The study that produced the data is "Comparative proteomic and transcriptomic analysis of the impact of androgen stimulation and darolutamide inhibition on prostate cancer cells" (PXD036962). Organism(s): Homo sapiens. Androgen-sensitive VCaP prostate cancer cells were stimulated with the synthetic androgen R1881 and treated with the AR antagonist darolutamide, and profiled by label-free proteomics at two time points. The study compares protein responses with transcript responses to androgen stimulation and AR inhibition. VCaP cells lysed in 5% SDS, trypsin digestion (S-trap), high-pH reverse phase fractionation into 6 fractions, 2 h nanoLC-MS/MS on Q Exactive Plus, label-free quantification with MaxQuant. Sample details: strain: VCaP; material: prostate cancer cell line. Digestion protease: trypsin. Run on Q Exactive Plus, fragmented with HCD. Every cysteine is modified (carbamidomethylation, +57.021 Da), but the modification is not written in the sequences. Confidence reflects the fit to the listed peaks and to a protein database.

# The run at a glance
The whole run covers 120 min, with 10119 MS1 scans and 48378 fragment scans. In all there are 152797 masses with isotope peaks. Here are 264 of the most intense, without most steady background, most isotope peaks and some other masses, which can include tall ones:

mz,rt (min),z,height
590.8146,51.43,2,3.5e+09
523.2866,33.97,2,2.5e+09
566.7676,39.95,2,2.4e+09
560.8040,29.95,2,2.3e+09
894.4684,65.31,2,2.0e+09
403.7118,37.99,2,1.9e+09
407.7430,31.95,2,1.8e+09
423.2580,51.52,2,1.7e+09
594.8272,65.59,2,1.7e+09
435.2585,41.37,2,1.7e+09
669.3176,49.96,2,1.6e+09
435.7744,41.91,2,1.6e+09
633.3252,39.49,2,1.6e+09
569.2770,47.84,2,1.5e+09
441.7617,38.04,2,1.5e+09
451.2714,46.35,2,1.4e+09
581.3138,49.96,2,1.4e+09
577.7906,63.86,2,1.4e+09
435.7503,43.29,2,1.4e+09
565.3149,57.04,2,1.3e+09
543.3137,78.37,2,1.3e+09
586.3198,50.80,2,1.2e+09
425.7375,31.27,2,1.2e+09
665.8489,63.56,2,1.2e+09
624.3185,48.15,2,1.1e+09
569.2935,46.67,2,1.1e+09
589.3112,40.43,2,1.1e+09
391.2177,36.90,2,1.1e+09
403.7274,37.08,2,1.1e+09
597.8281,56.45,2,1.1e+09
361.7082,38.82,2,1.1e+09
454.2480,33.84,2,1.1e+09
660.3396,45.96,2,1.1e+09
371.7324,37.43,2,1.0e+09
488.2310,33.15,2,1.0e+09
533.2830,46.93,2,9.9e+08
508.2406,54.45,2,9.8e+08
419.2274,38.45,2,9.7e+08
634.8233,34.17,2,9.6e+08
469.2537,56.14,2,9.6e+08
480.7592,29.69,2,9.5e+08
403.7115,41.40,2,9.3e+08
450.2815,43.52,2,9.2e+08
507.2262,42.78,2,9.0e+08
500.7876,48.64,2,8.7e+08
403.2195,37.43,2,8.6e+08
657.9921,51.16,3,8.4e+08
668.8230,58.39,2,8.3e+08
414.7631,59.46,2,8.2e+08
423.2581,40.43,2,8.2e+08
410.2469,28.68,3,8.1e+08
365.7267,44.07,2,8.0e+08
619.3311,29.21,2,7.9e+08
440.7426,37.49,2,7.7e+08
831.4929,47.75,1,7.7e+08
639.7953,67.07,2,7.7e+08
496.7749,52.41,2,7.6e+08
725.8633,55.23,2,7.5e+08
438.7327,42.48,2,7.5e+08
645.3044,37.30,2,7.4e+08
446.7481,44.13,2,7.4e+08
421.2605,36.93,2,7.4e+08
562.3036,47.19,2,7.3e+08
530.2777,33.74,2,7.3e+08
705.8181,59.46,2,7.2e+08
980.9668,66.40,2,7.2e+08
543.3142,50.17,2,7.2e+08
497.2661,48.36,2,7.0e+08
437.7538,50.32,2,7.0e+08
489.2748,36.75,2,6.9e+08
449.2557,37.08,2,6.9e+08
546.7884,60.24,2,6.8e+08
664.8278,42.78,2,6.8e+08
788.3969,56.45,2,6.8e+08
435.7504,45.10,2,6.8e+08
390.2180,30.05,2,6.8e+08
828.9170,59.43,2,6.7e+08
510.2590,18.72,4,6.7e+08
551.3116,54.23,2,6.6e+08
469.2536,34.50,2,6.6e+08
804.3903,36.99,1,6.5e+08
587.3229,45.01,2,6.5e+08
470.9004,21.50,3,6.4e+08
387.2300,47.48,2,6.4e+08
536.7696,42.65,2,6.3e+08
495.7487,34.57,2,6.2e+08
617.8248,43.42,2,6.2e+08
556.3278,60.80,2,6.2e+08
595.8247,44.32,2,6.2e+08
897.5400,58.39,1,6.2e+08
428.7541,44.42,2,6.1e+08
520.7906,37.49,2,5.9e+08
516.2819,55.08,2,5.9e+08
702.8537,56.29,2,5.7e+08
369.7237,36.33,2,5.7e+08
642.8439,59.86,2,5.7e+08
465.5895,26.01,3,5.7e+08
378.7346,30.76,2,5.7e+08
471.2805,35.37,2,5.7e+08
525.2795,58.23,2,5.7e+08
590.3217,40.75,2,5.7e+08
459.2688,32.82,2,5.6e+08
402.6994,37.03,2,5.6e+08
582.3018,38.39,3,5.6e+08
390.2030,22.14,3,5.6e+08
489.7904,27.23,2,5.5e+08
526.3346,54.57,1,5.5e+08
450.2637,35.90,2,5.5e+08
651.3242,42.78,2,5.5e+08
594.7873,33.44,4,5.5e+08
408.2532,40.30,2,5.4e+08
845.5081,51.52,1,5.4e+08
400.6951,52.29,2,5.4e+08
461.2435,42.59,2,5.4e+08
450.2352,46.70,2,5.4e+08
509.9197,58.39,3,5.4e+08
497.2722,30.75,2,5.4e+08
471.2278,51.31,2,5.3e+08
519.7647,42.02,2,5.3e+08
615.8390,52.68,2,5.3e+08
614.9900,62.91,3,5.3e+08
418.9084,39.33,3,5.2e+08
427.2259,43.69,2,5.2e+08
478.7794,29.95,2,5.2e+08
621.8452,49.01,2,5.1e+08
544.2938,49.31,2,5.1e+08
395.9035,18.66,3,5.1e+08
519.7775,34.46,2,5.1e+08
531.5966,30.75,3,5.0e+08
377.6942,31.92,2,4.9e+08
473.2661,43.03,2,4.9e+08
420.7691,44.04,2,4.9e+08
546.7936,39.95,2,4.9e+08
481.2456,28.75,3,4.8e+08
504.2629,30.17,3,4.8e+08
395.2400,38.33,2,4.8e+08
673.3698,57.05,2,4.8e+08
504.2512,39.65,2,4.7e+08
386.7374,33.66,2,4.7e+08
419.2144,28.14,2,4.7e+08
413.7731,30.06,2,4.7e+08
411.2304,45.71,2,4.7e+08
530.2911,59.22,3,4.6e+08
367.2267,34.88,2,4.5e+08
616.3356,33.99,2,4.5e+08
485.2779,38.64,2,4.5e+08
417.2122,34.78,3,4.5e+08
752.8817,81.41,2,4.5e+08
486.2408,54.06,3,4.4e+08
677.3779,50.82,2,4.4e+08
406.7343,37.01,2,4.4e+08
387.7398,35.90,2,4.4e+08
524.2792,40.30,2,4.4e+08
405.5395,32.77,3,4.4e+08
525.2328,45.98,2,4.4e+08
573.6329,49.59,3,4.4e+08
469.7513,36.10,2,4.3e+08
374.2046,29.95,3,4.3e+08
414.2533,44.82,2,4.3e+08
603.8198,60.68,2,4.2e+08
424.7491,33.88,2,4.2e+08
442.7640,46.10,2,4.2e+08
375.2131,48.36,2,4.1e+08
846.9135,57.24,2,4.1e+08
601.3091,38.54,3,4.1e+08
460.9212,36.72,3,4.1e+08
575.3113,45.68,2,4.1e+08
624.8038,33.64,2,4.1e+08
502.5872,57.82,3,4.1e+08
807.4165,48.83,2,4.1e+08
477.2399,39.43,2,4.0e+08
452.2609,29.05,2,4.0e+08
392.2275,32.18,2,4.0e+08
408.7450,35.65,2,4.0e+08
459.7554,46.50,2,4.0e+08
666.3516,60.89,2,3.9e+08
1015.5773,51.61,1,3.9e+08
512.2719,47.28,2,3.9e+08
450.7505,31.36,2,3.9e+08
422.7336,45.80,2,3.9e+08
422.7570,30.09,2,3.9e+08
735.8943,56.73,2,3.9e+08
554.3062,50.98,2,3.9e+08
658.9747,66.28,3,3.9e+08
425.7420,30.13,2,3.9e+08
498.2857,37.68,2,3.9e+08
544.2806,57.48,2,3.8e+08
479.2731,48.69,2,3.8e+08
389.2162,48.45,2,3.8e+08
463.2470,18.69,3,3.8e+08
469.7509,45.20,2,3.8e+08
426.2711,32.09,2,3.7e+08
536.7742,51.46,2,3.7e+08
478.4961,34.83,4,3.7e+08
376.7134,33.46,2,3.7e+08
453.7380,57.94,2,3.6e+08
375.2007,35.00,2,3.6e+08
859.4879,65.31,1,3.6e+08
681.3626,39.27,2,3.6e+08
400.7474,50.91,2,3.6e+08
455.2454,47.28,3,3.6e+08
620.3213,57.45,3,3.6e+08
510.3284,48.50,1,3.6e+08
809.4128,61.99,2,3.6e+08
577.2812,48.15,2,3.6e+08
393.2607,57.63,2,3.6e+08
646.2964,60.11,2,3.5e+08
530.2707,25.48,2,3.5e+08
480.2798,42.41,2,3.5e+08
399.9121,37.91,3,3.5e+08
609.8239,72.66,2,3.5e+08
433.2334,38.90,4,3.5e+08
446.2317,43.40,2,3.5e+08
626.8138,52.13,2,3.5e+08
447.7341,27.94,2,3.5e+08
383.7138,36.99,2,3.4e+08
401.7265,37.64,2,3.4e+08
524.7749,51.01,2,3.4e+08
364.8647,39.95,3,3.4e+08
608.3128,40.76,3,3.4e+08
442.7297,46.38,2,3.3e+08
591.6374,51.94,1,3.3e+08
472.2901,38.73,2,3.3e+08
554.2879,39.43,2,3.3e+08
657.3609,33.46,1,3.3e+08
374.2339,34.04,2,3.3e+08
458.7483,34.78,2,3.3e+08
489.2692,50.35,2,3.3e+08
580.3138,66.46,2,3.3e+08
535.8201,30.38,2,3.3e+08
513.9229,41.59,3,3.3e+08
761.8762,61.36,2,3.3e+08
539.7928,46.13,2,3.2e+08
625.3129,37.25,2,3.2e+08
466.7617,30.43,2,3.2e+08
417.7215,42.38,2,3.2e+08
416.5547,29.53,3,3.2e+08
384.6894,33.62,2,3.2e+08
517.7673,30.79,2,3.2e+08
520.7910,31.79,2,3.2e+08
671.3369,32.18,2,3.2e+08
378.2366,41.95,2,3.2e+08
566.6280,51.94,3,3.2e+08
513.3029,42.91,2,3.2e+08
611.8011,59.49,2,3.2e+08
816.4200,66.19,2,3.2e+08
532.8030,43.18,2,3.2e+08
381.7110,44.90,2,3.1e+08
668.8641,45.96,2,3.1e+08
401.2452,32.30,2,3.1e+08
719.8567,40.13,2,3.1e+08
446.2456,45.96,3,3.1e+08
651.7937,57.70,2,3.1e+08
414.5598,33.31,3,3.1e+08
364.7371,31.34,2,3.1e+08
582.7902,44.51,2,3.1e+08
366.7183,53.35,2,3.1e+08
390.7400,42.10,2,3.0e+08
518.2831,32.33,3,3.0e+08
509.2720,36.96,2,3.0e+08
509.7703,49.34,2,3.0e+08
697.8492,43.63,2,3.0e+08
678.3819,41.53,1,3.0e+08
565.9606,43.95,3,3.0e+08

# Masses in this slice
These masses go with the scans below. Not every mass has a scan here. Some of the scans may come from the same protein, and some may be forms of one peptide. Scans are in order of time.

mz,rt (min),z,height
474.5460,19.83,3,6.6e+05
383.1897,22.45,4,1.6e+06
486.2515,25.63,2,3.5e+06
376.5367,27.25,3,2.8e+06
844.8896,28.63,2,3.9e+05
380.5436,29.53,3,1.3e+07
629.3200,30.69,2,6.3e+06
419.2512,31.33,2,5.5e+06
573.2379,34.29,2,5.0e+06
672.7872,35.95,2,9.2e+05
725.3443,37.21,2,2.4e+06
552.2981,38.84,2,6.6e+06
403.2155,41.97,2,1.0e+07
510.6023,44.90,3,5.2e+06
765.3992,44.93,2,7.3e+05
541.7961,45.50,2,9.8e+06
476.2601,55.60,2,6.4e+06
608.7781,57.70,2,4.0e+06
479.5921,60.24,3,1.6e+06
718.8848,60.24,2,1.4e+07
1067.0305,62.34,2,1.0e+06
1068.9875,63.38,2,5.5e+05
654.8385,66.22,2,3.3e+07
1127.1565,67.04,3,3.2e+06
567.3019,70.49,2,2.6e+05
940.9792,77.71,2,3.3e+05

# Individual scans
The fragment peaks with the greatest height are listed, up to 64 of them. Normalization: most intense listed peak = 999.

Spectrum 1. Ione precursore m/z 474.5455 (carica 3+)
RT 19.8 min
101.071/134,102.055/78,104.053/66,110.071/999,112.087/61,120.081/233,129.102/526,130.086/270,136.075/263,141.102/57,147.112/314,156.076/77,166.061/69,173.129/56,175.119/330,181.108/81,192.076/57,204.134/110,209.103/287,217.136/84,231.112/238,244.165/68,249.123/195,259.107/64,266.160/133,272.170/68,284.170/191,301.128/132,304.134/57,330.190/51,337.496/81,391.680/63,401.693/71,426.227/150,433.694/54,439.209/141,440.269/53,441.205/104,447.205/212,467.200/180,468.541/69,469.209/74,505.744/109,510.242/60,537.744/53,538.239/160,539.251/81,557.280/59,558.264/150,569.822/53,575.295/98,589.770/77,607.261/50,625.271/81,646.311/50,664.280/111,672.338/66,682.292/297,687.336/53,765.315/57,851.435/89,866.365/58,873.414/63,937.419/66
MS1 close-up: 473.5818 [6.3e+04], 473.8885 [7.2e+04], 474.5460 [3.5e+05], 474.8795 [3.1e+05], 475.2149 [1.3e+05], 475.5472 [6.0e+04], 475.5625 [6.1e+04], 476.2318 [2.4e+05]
Suggested sequence: EFAHASGM[+15.9949]QYHK
Certainty: high
Source protein: Zinc finger and BTB domain-containing protein 40 (ZBTB40, Q9NUA8)
Annotated peaks:
101.07: imm(Q)
102.06: a1
104.05: imm(M)
110.07: imm(H)
120.08: imm(F)
129.10: y1-H2O
130.09: y1-NH3
136.08: imm(Y)
147.11: y1
181.11: internal AH-CO
209.10: internal AH
249.12: a2
259.11: b2-H2O
266.16: y2-H2O
284.17: y2
301.13: internal YH
401.69: y7-CH4SO++
433.69: y7++
467.20: b4-H2O
468.54: precursor-H2O+++
469.21: y8++
505.74: y9-CH4SO++
537.74: y9++
538.24: b5-H2O
557.28: y4-H2O
558.26: y4-NH3
575.30: y4
625.27: b6-H2O
682.29: b7-H2O
873.41: y8-CH4SO
937.42: y8

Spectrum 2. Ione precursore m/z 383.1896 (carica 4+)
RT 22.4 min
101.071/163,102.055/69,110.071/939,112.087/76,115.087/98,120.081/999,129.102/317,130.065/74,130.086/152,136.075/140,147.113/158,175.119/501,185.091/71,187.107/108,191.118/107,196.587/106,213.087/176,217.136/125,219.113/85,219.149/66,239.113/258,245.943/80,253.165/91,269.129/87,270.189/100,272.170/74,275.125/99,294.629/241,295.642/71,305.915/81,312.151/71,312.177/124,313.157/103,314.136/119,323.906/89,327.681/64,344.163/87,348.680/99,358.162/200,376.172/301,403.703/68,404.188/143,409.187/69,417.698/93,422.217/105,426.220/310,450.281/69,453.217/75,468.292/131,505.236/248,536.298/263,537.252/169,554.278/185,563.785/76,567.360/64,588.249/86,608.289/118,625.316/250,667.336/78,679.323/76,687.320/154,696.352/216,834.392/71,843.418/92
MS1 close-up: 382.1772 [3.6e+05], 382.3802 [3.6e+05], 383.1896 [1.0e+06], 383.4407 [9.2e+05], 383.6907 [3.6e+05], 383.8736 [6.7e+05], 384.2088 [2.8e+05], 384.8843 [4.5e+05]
Suggested sequence: THHPDVFAAQNHR
Certainty: high
Source protein: Zinc finger and BTB domain-containing protein 40 (ZBTB40, Q9NUA8)
Annotated peaks:
101.07: imm(Q)
110.07: imm(H)
112.09: imm(R-NH3)
120.08: imm(F)
175.12: y1
185.09: internal PD-CO
191.12: internal FA-CO
213.09: internal PD
219.11: internal FA
239.11: b2
269.13: y4-NH3++
275.13: internal HH
294.63: b5++
312.18: y2
344.16: b6++
348.68: y6++
358.16: b3-H2O
376.17: b3
417.70: b7++
422.22: y7++
426.22: y3
453.22: b8++
537.25: y4-NH3
554.28: y4
588.25: b5
608.29: y5-NH3
625.32: y5
679.32: y6-NH3
687.32: b6
696.35: y6
834.39: b7
843.42: y7

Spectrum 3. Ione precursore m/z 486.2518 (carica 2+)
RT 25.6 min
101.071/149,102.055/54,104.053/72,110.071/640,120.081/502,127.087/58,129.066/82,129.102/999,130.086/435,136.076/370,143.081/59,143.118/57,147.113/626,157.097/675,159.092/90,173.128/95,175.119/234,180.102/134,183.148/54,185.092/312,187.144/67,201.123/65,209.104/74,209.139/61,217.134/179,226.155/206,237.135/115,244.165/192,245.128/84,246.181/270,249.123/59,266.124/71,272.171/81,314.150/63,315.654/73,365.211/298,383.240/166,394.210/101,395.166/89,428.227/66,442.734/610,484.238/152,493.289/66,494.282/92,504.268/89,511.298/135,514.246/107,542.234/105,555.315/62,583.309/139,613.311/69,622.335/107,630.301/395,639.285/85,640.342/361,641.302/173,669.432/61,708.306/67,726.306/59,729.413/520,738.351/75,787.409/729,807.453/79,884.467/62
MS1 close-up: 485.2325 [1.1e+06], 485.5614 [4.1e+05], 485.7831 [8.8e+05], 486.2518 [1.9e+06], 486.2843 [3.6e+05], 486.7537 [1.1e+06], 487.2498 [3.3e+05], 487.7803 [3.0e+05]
Suggested sequence: SPFEQHVK
Certainty: high
Source protein: Protein FAM3A (FAM3A, P98173)
Annotated peaks:
101.07: imm(Q)
102.06: imm(E)
110.07: imm(H)
120.08: imm(F)
129.10: y1-H2O
130.09: y1-NH3
147.11: y1
157.10: a2
185.09: b2
209.14: internal HV-CO
217.13: internal PF-CO
237.14: internal HV
245.13: internal PF
246.18: y2
266.12: internal QH
314.15: b3-H2O
383.24: y3
394.21: y6++
395.17: internal EQH
442.73: y7++
493.29: y4-H2O
511.30: y4
542.23: internal FEQH
622.34: y5-H2O
639.29: internal PFEQH
640.34: y5
708.31: b6-H2O
738.35: internal PFEQHV
787.41: y6
884.47: y7

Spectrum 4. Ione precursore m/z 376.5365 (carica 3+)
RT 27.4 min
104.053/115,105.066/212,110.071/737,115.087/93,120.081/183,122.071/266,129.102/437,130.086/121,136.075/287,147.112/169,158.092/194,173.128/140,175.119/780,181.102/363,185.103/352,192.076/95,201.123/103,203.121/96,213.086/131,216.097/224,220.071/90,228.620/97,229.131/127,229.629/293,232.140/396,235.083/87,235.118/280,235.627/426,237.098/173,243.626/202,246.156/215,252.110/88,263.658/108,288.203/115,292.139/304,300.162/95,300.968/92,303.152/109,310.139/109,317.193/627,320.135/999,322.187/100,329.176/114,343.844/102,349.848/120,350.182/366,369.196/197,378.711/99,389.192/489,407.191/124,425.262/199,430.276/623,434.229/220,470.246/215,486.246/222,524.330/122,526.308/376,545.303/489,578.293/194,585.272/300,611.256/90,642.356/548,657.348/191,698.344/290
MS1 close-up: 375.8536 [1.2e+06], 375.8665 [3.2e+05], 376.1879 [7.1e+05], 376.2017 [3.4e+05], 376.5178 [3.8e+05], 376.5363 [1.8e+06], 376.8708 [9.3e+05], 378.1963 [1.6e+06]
Suggested sequence: PHGPPPDLAAR
Certainty: high
Source protein: UDP-N-acetylhexosamine pyrophosphorylase-like protein 1 (UAP1L1, Q3KQV9)
Annotated peaks:
110.07: imm(H)
158.09: y1-NH3
175.12: y1
229.13: y2-NH3
235.12: b2
243.63: b5++
246.16: y2
292.14: b3
310.14: internal PPD
317.19: y3
389.19: b4
407.19: internal PPPD
430.28: y4
486.25: b5
545.30: y5
642.36: y6

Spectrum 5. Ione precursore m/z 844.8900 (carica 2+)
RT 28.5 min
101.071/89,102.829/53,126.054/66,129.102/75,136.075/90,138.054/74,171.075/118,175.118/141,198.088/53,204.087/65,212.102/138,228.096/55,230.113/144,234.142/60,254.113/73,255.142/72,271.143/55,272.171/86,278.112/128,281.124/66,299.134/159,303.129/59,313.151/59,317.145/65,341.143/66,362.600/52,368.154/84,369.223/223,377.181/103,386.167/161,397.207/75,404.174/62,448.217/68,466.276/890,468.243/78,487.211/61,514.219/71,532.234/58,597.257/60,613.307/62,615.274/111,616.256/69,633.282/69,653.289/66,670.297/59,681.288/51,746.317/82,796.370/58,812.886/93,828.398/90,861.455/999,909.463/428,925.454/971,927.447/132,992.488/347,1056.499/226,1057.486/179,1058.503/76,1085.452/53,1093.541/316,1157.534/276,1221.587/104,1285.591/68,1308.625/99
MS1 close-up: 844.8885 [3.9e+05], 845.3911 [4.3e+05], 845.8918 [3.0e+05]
Suggested sequence: AGTSSQTMPTNM[+15.9949]PPPR
Certainty: high
Source protein: Mediator of RNA polymerase II transcription subunit 14 (MED14, O60244)
Annotated peaks:
101.07: a2
175.12: y1
212.10: b3-H2O
230.11: b3
255.14: y2-NH3
272.17: y2
299.13: b4-H2O
303.13: internal SSQ
313.15: internal PTN
317.15: b4
369.22: y3
386.17: b5-H2O
404.17: b5
466.28: y4
514.22: b6-H2O
532.23: b6
613.31: y5
615.27: b7-H2O
616.26: b7-NH3
633.28: b7
746.32: b8-H2O
812.89: precursor-CH4SO++
828.40: y7
861.46: y8-CH4SO
925.45: y8
992.49: y9-CH4SO
1056.50: y9
1093.54: y10-CH4SO
1157.53: y10
1285.59: y11
1308.63: y12-CH4SO

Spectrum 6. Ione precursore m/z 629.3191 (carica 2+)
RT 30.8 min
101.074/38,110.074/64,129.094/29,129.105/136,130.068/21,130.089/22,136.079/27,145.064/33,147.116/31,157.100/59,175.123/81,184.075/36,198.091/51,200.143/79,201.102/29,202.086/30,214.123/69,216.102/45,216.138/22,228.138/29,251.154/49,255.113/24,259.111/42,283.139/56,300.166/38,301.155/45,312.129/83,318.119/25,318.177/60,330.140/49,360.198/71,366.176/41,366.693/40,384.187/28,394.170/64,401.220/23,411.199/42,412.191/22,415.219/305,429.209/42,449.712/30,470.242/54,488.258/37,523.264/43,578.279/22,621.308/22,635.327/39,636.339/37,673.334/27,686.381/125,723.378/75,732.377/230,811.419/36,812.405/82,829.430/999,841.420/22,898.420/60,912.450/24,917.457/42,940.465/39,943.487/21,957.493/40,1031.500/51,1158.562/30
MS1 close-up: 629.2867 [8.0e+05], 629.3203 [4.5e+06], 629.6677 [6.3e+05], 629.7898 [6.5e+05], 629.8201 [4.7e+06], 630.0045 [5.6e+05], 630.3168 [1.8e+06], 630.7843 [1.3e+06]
Suggested sequence: VGGSQPPFQGQR
Certainty: high
Source protein: Death-inducer obliterator 1 (DIDO1, Q9BTC0)
Annotated peaks:
283.14: b4-H2O
301.16: b4
330.14: internal GGSQ
360.20: y3
366.69: y6++
411.20: b5-H2O
415.22: y7++
429.21: b5
470.24: internal QPPF
488.26: y4
635.33: y5
732.38: y6
812.41: y7-NH3
829.43: y7
940.47: y8-NH3
957.49: y8
1158.56: y11

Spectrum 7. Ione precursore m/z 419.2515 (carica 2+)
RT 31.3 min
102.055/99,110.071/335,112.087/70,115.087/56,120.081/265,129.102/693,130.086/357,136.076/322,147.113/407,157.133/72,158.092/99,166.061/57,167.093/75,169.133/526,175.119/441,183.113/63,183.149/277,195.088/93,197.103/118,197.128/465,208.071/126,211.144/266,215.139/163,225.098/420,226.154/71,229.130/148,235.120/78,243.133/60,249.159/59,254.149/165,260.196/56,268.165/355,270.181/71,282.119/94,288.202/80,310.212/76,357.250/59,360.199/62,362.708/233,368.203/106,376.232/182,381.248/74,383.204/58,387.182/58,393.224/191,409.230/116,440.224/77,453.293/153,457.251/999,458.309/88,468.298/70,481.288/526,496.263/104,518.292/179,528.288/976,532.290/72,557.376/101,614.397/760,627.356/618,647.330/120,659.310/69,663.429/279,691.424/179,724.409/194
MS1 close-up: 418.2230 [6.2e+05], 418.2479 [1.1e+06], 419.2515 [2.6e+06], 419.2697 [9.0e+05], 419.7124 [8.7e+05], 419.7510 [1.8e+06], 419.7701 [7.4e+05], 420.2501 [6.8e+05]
Suggested sequence: LPVAPAGGR
Certainty: high
Source protein: Cyclic GMP-AMP phosphodiesterase SMPDL3A (SMPDL3A, Q92484)
Annotated peaks:
112.09: imm(R-NH3)
158.09: y1-NH3
175.12: y1
183.15: a2
211.14: b2
229.13: y5++
268.17: internal PVA
310.21: b3
360.20: y4
362.71: y8++
381.25: b4
440.22: y5-NH3
457.25: y5
528.29: y6
627.36: y7
724.41: y8

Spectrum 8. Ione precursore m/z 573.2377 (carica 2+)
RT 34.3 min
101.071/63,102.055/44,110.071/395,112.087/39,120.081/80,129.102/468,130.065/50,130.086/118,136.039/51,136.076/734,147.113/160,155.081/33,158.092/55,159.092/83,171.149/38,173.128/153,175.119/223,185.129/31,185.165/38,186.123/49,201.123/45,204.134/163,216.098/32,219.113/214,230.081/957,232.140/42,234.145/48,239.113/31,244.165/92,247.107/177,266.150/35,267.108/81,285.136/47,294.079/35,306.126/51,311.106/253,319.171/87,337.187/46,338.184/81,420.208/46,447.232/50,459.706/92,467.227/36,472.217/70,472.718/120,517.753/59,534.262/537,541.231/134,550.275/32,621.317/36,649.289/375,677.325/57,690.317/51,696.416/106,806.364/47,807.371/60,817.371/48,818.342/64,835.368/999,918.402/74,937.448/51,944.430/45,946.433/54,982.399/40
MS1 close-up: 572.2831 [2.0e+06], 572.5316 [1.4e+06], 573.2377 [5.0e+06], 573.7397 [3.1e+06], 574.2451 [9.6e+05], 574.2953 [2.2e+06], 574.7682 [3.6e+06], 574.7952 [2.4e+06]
Suggested sequence: YM[+15.9949]WDSQSGR
Certainty: high
Source protein: mRNA turnover protein 4 homolog (MRTO4, Q9UKD2)
Annotated peaks:
101.07: imm(Q)
112.09: imm(R-NH3)
136.08: imm(Y)
158.09: y1-NH3
159.09: imm(W)
175.12: y1
216.10: internal SQ
232.14: y2
247.11: b2-CH4SO
311.11: b2
319.17: y3
447.23: y4
534.26: y5
649.29: y6
818.34: y7-NH3
835.37: y7
918.40: y8-CH4SO
982.40: y8

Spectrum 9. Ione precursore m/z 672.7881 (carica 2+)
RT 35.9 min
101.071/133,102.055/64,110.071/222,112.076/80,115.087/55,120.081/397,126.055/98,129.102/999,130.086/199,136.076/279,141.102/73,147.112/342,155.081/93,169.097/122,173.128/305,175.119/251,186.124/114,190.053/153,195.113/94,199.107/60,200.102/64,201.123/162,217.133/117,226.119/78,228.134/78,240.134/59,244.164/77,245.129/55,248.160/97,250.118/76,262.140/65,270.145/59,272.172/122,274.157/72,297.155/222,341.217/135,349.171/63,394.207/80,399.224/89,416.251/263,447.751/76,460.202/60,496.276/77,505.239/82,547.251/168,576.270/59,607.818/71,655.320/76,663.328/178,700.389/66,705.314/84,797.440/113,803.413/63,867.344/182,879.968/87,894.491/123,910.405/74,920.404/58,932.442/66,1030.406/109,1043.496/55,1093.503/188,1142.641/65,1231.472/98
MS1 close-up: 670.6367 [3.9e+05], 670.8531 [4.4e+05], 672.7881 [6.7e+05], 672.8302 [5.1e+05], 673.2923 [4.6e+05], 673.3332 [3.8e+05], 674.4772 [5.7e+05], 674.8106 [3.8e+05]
Suggested sequence: ISNYGW[+31.9898]DQSDK
Certainty: fairly high
Source protein: Calcyclin-binding protein (CACYBP, Q9HB71)
Annotated peaks:
101.07: imm(Q)
129.10: y1-H2O
130.09: y1-NH3
136.08: imm(Y)
147.11: y1
173.13: a2
201.12: b2
262.14: y2
297.16: b3-H2O
349.17: y3
460.20: y4-NH3
867.34: y7
1030.41: y8
1231.47: y10

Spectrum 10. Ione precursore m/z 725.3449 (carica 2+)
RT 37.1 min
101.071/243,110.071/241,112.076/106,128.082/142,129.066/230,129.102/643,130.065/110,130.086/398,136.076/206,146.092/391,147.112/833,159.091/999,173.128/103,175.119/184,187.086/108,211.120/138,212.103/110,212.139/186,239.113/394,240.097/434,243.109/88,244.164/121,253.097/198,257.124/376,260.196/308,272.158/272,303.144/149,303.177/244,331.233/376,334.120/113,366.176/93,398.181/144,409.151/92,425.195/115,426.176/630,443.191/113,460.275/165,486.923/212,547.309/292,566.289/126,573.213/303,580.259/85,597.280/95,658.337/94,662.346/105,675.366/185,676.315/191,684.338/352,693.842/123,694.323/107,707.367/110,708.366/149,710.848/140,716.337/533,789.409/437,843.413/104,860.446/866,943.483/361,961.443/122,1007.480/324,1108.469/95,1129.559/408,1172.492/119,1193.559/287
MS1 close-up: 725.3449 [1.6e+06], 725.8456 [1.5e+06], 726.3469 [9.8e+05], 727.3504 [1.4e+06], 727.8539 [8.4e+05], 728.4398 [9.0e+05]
Suggested sequence: QQWM[+15.9949]ANQSEALK
Certainty: high
Source protein: Probable E3 ubiquitin-protein ligase IRF2BPL (IRF2BPL, Q9H1B7)
Annotated peaks:
101.07: a1
129.10: y1-H2O
130.09: y1-NH3
147.11: y1
159.09: imm(W)
239.11: b2-H2O
240.10: b2-NH3
243.11: internal NQ
257.12: b2
260.20: y2
331.23: y3
334.12: internal WM[+15.9949]
425.20: b3-H2O
426.18: b3-NH3
460.28: y4
547.31: y5
573.21: b4-NH3
597.28: y10++
658.34: y6-NH3
675.37: y6
716.34: precursor-H2O++
789.41: y7
843.41: y8-NH3
860.45: y8
943.48: y9-CH4SO
1007.48: y9
1129.56: y10-CH4SO
1193.56: y10

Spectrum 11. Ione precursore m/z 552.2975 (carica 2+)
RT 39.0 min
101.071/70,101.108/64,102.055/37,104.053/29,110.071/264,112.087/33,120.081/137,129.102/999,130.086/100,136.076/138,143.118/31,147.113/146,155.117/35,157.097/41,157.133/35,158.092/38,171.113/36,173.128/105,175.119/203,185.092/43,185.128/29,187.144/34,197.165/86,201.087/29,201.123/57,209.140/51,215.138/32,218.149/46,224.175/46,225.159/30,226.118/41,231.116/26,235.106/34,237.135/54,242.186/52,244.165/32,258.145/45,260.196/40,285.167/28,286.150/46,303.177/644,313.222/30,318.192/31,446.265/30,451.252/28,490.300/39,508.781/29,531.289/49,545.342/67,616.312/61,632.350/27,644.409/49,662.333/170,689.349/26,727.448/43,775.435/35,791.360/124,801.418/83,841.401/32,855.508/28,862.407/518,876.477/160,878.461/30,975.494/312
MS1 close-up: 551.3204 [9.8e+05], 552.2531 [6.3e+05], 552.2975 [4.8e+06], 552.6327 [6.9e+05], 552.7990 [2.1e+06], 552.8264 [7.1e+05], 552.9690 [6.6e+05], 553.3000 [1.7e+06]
Suggested sequence: KLAEMLDQR
Certainty: high
Source protein: E3 ubiquitin-protein ligase BRE1A (RNF20, Q5VTR2)
Annotated peaks:
101.07: imm(Q)
101.11: a1
102.06: imm(E)
104.05: imm(M)
112.09: imm(R-NH3)
157.13: internal LA-CO
158.09: y1-NH3
175.12: y1
185.13: internal LA
201.09: internal AE
224.18: b2-H2O
225.16: b2-NH3
242.19: b2
285.17: y2-H2O
286.15: y2-NH3
303.18: y2
313.22: b3
531.29: y4
662.33: y5
801.42: b7
862.41: y7
975.49: y8

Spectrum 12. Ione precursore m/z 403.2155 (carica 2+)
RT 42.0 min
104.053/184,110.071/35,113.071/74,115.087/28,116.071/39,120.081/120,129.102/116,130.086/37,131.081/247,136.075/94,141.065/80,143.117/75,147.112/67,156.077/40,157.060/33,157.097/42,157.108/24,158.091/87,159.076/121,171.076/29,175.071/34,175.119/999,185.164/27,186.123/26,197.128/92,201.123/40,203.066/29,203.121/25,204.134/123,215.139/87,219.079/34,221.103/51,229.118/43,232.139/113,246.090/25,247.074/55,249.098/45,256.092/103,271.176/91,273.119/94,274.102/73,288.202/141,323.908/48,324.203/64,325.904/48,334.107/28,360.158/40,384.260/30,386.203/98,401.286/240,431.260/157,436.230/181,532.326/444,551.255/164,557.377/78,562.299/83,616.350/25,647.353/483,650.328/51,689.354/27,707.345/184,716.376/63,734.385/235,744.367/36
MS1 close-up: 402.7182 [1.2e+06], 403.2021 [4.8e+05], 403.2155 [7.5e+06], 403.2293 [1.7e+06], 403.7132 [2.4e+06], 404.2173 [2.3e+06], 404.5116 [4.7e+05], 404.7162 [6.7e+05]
Suggested sequence: ASDMLIR
Certainty: high
Source protein: RNA-binding protein 25 (RBM25, P49756)
Annotated peaks:
104.05: imm(M)
131.08: a2
141.07: b2-H2O
157.11: y1-H2O
158.09: y1-NH3
159.08: b2
175.07: internal SD-CO
175.12: y1
203.07: internal SD
219.08: internal DM-CO
247.07: internal DM
256.09: b3-H2O
271.18: y2-NH3
274.10: b3
288.20: y2
334.11: internal SDM
360.16: internal DML
384.26: y3-NH3
401.29: y3
532.33: y4
647.35: y5
716.38: y6-H2O
734.39: y6

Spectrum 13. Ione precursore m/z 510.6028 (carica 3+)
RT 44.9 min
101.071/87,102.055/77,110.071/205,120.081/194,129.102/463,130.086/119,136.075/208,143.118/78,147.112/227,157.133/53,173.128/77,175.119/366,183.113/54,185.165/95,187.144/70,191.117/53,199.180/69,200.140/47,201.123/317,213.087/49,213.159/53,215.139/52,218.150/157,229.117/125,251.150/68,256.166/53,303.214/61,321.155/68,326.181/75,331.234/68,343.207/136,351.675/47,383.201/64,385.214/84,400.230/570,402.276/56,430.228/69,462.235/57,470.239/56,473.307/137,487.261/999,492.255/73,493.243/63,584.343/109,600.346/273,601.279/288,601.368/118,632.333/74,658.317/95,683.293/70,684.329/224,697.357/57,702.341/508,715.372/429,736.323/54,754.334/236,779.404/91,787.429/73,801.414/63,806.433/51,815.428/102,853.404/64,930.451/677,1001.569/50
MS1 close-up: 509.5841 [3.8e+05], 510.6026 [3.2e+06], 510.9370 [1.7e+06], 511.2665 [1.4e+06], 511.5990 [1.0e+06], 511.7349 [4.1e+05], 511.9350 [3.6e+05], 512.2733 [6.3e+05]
Suggested sequence: LRDTDTLDLSGPAR
Certainty: high
Source protein: Pre-mRNA-splicing factor ATP-dependent RNA helicase DHX16 (DHX16, O60231)
Annotated peaks:
173.13: internal LS-CO
175.12: y1
183.11: internal LS-H2O
187.14: internal TL-CO
201.12: internal LS
215.14: internal TL
229.12: internal LD
326.18: y3-NH3
343.21: y3
351.68: b6++
383.20: y4-NH3
400.23: y4
470.24: y5-NH3
487.26: y5
600.35: y6
684.33: b6-H2O
697.36: y7-H2O
702.34: b6
715.37: y7
787.43: a7
815.43: b7
930.45: b8

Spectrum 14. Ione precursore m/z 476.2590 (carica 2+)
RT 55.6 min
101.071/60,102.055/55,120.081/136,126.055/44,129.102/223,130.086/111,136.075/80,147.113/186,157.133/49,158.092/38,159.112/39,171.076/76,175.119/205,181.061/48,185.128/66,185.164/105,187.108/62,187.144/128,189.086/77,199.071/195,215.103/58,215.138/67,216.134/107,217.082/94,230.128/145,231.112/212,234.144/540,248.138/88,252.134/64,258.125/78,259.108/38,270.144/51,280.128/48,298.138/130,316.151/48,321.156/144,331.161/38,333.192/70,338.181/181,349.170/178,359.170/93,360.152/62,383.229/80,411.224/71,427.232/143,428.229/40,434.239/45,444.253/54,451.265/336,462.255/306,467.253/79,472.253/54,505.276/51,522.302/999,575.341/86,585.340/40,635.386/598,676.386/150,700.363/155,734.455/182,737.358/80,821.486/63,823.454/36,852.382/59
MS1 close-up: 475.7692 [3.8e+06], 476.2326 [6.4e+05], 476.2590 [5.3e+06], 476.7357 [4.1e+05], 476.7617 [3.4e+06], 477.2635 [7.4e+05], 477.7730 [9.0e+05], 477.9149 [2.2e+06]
Suggested sequence: QFTILDSK
Certainty: high
Source protein: Cyclic GMP-AMP phosphodiesterase SMPDL3A (SMPDL3A, Q92484)
Annotated peaks:
101.07: a1
120.08: imm(F)
129.10: y1-H2O
130.09: y1-NH3
147.11: y1
216.13: y2-H2O
234.14: y2
248.14: a2
258.13: b2-H2O
259.11: b2-NH3
298.14: internal LDS-H2O
316.15: internal LDS
331.16: y3-H2O
349.17: y3
359.17: b3-H2O
360.15: b3-NH3
462.26: y4
467.25: precursor-H2O++
472.25: b4-H2O
575.34: y5
585.34: b5-H2O
676.39: y6
700.36: b6-H2O
823.45: y7

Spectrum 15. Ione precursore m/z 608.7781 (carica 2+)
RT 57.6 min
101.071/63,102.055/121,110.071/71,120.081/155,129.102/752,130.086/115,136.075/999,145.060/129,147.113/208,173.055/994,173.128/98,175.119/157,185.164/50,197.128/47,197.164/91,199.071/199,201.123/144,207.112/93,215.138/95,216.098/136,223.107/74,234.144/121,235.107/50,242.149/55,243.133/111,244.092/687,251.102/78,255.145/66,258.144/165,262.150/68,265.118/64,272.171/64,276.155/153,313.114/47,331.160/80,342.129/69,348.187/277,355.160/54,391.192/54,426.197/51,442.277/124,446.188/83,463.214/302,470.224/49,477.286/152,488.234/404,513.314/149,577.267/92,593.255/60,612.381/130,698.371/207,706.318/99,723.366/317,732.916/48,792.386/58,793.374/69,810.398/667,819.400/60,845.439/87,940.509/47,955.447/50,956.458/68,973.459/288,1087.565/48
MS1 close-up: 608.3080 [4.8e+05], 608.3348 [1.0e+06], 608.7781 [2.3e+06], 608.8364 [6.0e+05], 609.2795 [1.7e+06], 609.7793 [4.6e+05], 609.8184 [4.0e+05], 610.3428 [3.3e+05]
Suggested sequence: DGAYSLFDNSK
Certainty: high
Source protein: Mediator of RNA polymerase II transcription subunit 14 (MED14, O60244)
Annotated peaks:
120.08: imm(F)
129.10: y1-H2O
130.09: y1-NH3
136.08: imm(Y)
145.06: a2
147.11: y1
173.06: b2
173.13: internal SL-CO
201.12: internal SL
207.11: internal AY-CO
216.10: a3
223.11: internal YS-CO
234.14: y2
235.11: internal AY
244.09: b3
251.10: internal YS
331.16: y3-NH3
348.19: y3
446.19: y4-NH3
463.21: y4
593.26: y5-NH3
723.37: y6
792.39: y7-H2O
793.37: y7-NH3
810.40: y7
955.45: y8-H2O
973.46: y8
Probably mixed in: KIEFPLPDEK (2+), giving y2 276.16, y4 488.23, y6 698.37, y7 845.44, b8 940.51, y9 1087.57

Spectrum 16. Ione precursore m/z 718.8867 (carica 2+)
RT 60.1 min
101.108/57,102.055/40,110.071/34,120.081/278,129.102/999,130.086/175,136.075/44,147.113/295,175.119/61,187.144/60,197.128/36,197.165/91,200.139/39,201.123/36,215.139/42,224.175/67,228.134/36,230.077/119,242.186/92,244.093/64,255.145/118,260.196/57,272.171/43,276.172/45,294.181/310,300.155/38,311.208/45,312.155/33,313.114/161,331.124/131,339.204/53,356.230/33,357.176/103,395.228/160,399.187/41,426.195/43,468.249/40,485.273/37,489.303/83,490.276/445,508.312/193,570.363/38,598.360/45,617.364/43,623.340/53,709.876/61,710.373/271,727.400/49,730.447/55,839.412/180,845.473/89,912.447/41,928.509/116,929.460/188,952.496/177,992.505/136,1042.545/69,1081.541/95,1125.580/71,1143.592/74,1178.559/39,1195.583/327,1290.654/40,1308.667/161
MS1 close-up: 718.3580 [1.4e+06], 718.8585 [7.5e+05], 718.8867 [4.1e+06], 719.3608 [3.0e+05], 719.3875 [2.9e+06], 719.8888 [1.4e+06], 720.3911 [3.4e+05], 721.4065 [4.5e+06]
Suggested sequence: KLNELESDLTFK
Certainty: high
Source protein: Pyridoxal-dependent decarboxylase domain-containing protein 1 (PDXDC1, Q6P996)
Annotated peaks:
101.11: a1
102.06: imm(E)
120.08: imm(F)
129.10: y1-H2O
130.09: y1-NH3
147.11: y1
187.14: internal LT-CO
197.13: internal LT-H2O
200.14: internal LN-CO
215.14: internal LT
224.18: b2-H2O
228.13: internal LN
242.19: b2
244.09: internal NE
276.17: y2-H2O
294.18: y2
339.20: b3-NH3
356.23: b3
357.18: internal LNE
395.23: y3
468.25: b4-NH3
485.27: b4
508.31: y4
570.36: a5
598.36: b5
623.34: y5
709.88: precursor-H2O++
710.37: y6
727.40: b6
839.41: y7
929.46: b8
952.50: y8
1042.55: b9
1081.54: y9
1125.58: b10-H2O
1143.59: b10
1178.56: y10-NH3
1195.58: y10
1290.65: b11
1308.67: y11
Probably mixed in: DNTIM[+15.9949]DLQTQLK (2+), giving b2 230.08, y2 260.20, b3 331.12, y4 489.30, y5 617.36, y6 730.45, y7 845.47, y8 992.51

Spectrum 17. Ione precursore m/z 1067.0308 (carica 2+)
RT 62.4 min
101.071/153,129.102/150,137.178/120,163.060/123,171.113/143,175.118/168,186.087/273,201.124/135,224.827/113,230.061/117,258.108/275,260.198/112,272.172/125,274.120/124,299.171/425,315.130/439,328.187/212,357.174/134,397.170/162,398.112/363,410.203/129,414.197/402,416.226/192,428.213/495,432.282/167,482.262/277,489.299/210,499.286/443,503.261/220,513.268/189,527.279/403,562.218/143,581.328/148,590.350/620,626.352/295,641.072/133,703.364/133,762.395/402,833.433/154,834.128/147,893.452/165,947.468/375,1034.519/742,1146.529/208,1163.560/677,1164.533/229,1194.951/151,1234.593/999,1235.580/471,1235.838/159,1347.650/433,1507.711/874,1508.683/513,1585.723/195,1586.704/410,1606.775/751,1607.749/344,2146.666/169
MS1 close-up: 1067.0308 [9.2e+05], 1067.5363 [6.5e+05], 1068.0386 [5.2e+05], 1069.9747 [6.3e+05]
Suggested sequence: IGQEVVCLAESNAGDTGTAIK
Certainty: high
Source protein: Glycerol kinase 5 (GK5, Q6ZS86)
Annotated peaks:
101.07: imm(Q)
129.10: y1-H2O
171.11: b2
186.09: internal GQ
258.11: internal QE
260.20: y2
274.12: internal CL
299.17: b3
315.13: internal GQE
328.19: internal EVV
357.17: internal QEV
410.20: b4-H2O
414.20: internal GQEV
428.21: b4
432.28: y4
489.30: y5
499.29: a5
527.28: b5
590.35: y6
626.35: b6
762.40: y8
833.43: y9
947.47: y10
1034.52: y11
1146.53: y12-NH3
1163.56: y12
1234.59: y13
1347.65: y14
1507.71: y15
1606.78: y16

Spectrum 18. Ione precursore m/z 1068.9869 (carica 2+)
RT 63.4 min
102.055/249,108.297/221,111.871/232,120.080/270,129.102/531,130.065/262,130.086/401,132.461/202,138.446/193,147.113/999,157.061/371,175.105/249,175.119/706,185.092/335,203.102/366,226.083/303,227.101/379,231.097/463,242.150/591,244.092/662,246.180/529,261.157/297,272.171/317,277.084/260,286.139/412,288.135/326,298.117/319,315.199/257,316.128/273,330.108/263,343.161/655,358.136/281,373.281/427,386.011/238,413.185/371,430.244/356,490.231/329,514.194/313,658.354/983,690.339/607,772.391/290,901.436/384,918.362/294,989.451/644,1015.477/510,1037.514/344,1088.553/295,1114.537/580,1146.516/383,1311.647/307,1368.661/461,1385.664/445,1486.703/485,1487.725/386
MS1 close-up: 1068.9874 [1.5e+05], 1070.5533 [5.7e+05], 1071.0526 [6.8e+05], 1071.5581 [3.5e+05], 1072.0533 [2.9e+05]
Suggested sequence: unknown

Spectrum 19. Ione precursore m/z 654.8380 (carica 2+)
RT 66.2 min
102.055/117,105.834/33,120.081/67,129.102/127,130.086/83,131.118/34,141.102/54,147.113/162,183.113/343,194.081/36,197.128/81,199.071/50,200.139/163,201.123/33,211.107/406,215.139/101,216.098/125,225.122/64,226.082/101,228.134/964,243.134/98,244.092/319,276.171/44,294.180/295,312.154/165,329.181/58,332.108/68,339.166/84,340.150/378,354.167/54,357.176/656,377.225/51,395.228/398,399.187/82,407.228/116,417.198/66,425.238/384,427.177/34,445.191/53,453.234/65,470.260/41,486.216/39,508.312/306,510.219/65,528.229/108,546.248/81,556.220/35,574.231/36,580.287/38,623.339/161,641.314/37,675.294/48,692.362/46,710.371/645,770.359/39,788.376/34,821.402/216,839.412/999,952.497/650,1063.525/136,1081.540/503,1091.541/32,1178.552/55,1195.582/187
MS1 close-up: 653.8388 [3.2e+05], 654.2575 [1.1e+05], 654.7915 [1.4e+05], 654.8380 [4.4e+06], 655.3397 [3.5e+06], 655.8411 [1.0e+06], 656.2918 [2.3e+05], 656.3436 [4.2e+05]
Compared with scan 16, the neutral mass is about 128.10 Da lighter. Shared peaks include that scan's y3, y4, y5, y6, y7, y8, y9 and y10. Shifted by that mass: scan 16's b3 to 228.13 (b2 here), b4 to 357.18 (b3 here), b5 to 470.26 (b4 here).
Suggested sequence: LNELESDLTFK
Certainty: high
Source protein: Pyridoxal-dependent decarboxylase domain-containing protein 1 (PDXDC1, Q6P996)
Annotated peaks:
102.06: imm(E)
120.08: imm(F)
129.10: y1-H2O
130.09: y1-NH3
147.11: y1
197.13: internal LT-H2O
200.14: a2
211.11: b2-NH3
215.14: internal LT
216.10: internal NE-CO
225.12: internal EL-H2O
226.08: internal NE-H2O
228.13: b2
243.13: internal EL
244.09: internal NE
276.17: y2-H2O
294.18: y2
329.18: a3
332.11: internal ESD
339.17: b3-H2O
340.15: b3-NH3
357.18: b3
395.23: y3
417.20: internal SDLT
445.19: internal LESD
453.23: b4-NH3
470.26: b4
486.22: internal NELE
508.31: y4
623.34: y5
692.36: y6-H2O
710.37: y6
821.40: y7-H2O
839.41: y7
952.50: y8
1063.53: y9-H2O
1081.54: y9
1178.55: y10-NH3
1195.58: y10

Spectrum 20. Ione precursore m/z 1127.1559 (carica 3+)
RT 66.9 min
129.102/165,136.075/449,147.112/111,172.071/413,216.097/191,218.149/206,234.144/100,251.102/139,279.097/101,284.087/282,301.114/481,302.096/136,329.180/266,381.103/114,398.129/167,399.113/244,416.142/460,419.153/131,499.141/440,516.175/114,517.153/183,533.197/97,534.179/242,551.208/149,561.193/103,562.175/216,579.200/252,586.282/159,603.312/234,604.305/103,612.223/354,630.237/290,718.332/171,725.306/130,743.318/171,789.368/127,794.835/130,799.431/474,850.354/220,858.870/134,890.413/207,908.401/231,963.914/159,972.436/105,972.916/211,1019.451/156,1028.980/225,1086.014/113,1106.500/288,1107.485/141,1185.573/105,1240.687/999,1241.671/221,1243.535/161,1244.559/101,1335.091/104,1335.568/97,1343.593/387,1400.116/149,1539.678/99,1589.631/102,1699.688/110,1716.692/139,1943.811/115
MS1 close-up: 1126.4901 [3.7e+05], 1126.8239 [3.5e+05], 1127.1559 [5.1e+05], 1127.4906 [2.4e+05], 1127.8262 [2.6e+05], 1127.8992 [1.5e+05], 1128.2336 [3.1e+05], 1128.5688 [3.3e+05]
Suggested sequence: GEDYICPNCTILQVQDETHSETADQQEAK
Certainty: high
Source protein: Death-inducer obliterator 1 (DIDO1, Q9BTC0)
Annotated peaks:
129.10: y1-H2O
136.08: imm(Y)
147.11: y1
218.15: y2
284.09: b3-H2O
302.10: b3
329.18: y3-H2O
586.28: y5-NH3
603.31: y5
718.33: y6
789.37: y7
794.84: y14++
850.35: y15-NH3++
858.87: y15++
890.41: y8
908.40: y16++
963.91: y17-NH3++
972.44: y17++
1019.45: y9
1028.98: y18++
1106.50: y10
1243.54: y11
1539.68: y26++
1699.69: y15-NH3

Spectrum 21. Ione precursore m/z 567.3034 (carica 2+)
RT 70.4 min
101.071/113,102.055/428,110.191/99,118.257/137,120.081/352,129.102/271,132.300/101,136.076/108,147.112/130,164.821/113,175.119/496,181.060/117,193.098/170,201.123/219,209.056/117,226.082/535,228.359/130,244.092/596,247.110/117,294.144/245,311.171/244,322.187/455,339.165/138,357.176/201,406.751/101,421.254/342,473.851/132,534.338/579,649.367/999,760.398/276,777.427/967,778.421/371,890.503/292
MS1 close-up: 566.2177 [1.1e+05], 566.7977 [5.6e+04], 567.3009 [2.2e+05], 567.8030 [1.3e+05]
Suggested sequence: ENIQDLVFR
Certainty: high
Source protein: Mediator of RNA polymerase II transcription subunit 14 (MED14, O60244)
Annotated peaks:
101.07: imm(Q)
102.06: a1
120.08: imm(F)
175.12: y1
226.08: b2-H2O
244.09: b2
322.19: y2
339.17: b3-H2O
357.18: b3
421.25: y3
534.34: y4
649.37: y5
760.40: y6-NH3
777.43: y6
890.50: y7

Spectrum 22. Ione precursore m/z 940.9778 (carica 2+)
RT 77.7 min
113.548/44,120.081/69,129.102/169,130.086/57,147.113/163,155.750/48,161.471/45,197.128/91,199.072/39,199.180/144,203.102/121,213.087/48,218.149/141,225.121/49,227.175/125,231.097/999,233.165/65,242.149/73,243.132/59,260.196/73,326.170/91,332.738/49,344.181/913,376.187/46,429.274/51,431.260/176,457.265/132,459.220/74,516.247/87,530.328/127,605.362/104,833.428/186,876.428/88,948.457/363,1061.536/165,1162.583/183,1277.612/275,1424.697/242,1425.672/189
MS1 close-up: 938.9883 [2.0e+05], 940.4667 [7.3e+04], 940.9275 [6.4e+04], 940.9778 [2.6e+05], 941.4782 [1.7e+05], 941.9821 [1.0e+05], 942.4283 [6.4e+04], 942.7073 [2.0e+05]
Suggested sequence: TELLFDTIDSSEVNVAK
Certainty: high
Source protein: FAST kinase domain-containing protein 1, mitochondrial (FASTKD1, Q53R41)
Annotated peaks:
120.08: imm(F)
129.10: y1-H2O
130.09: y1-NH3
147.11: y1
199.18: internal LL-CO
203.10: a2
213.09: b2-H2O
218.15: y2
225.12: internal EL-H2O
227.18: internal LL
231.10: b2
243.13: internal EL
326.17: b3-H2O
344.18: b3
376.19: internal LFD
431.26: y4
457.27: b4
530.33: y5
833.43: y8
948.46: y9
1061.54: y10
1162.58: y11
1277.61: y12
1424.70: y13

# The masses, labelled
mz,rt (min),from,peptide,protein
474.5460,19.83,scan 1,EFAHASGM[+15.9949]QYHK,ZBTB40
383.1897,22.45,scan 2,THHPDVFAAQNHR,ZBTB40
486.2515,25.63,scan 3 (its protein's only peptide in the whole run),SPFEQHVK,FAM3A (rests on one peptide)
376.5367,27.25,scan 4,PHGPPPDLAAR,UAP1L1
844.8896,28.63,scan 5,AGTSSQTMPTNM[+15.9949]PPPR,MED14
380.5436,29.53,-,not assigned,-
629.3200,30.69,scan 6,VGGSQPPFQGQR,DIDO1
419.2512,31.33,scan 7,LPVAPAGGR,SMPDL3A
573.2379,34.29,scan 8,YM[+15.9949]WDSQSGR,MRTO4
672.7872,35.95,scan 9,ISNYGW[+31.9898]DQSDK,CACYBP
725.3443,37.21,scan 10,QQWM[+15.9949]ANQSEALK,IRF2BPL
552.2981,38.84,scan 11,KLAEMLDQR,RNF20
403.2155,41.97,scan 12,ASDMLIR,RBM25
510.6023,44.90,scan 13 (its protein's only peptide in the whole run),LRDTDTLDLSGPAR,DHX16 (rests on one peptide)
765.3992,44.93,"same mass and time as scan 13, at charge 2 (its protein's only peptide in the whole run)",LRDTDTLDLSGPAR,DHX16 (rests on one peptide)
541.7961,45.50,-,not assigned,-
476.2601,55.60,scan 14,QFTILDSK,SMPDL3A
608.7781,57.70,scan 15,DGAYSLFDNSK,MED14
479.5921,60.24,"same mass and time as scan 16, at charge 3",KLNELESDLTFK,PDXDC1
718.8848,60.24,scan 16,KLNELESDLTFK,PDXDC1
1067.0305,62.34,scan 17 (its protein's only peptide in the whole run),IGQEVVCLAESNAGDTGTAIK,GK5 (rests on one peptide)
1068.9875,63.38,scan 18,not assigned,-
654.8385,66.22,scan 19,LNELESDLTFK,PDXDC1
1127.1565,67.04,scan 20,GEDYICPNCTILQVQDETHSETADQQEAK,DIDO1
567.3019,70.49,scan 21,ENIQDLVFR,MED14
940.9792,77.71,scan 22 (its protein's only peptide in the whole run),TELLFDTIDSSEVNVAK,FASTKD1 (rests on one peptide)

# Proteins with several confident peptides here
- Scans 1 and 2: 2 peptides of Zinc finger and BTB domain-containing protein 40 (ZBTB40, Q9NUA8). These scans cover residues 815-826 and 1027-1039 of its 1239 residues.
- Scans 5, 15 and 21: 3 peptides of Mediator of RNA polymerase II transcription subunit 14 (MED14, O60244). These scans cover residues 593-601, 938-948 and 1147-1162 of its 1454 residues.
- Scans 6 and 20: 2 peptides of Death-inducer obliterator 1 (DIDO1, Q9BTC0). These scans cover residues 311-339 and 1743-1754 of its 2240 residues.
- Scans 7 and 14: 2 peptides of Cyclic GMP-AMP phosphodiesterase SMPDL3A (SMPDL3A, Q92484). These scans cover residues 23-31 and 394-401 of its 453 residues.
- Scans 16 and 19: 2 peptides of Pyridoxal-dependent decarboxylase domain-containing protein 1 (PDXDC1, Q6P996). These scans cover residues 551-562 of its 788 residues.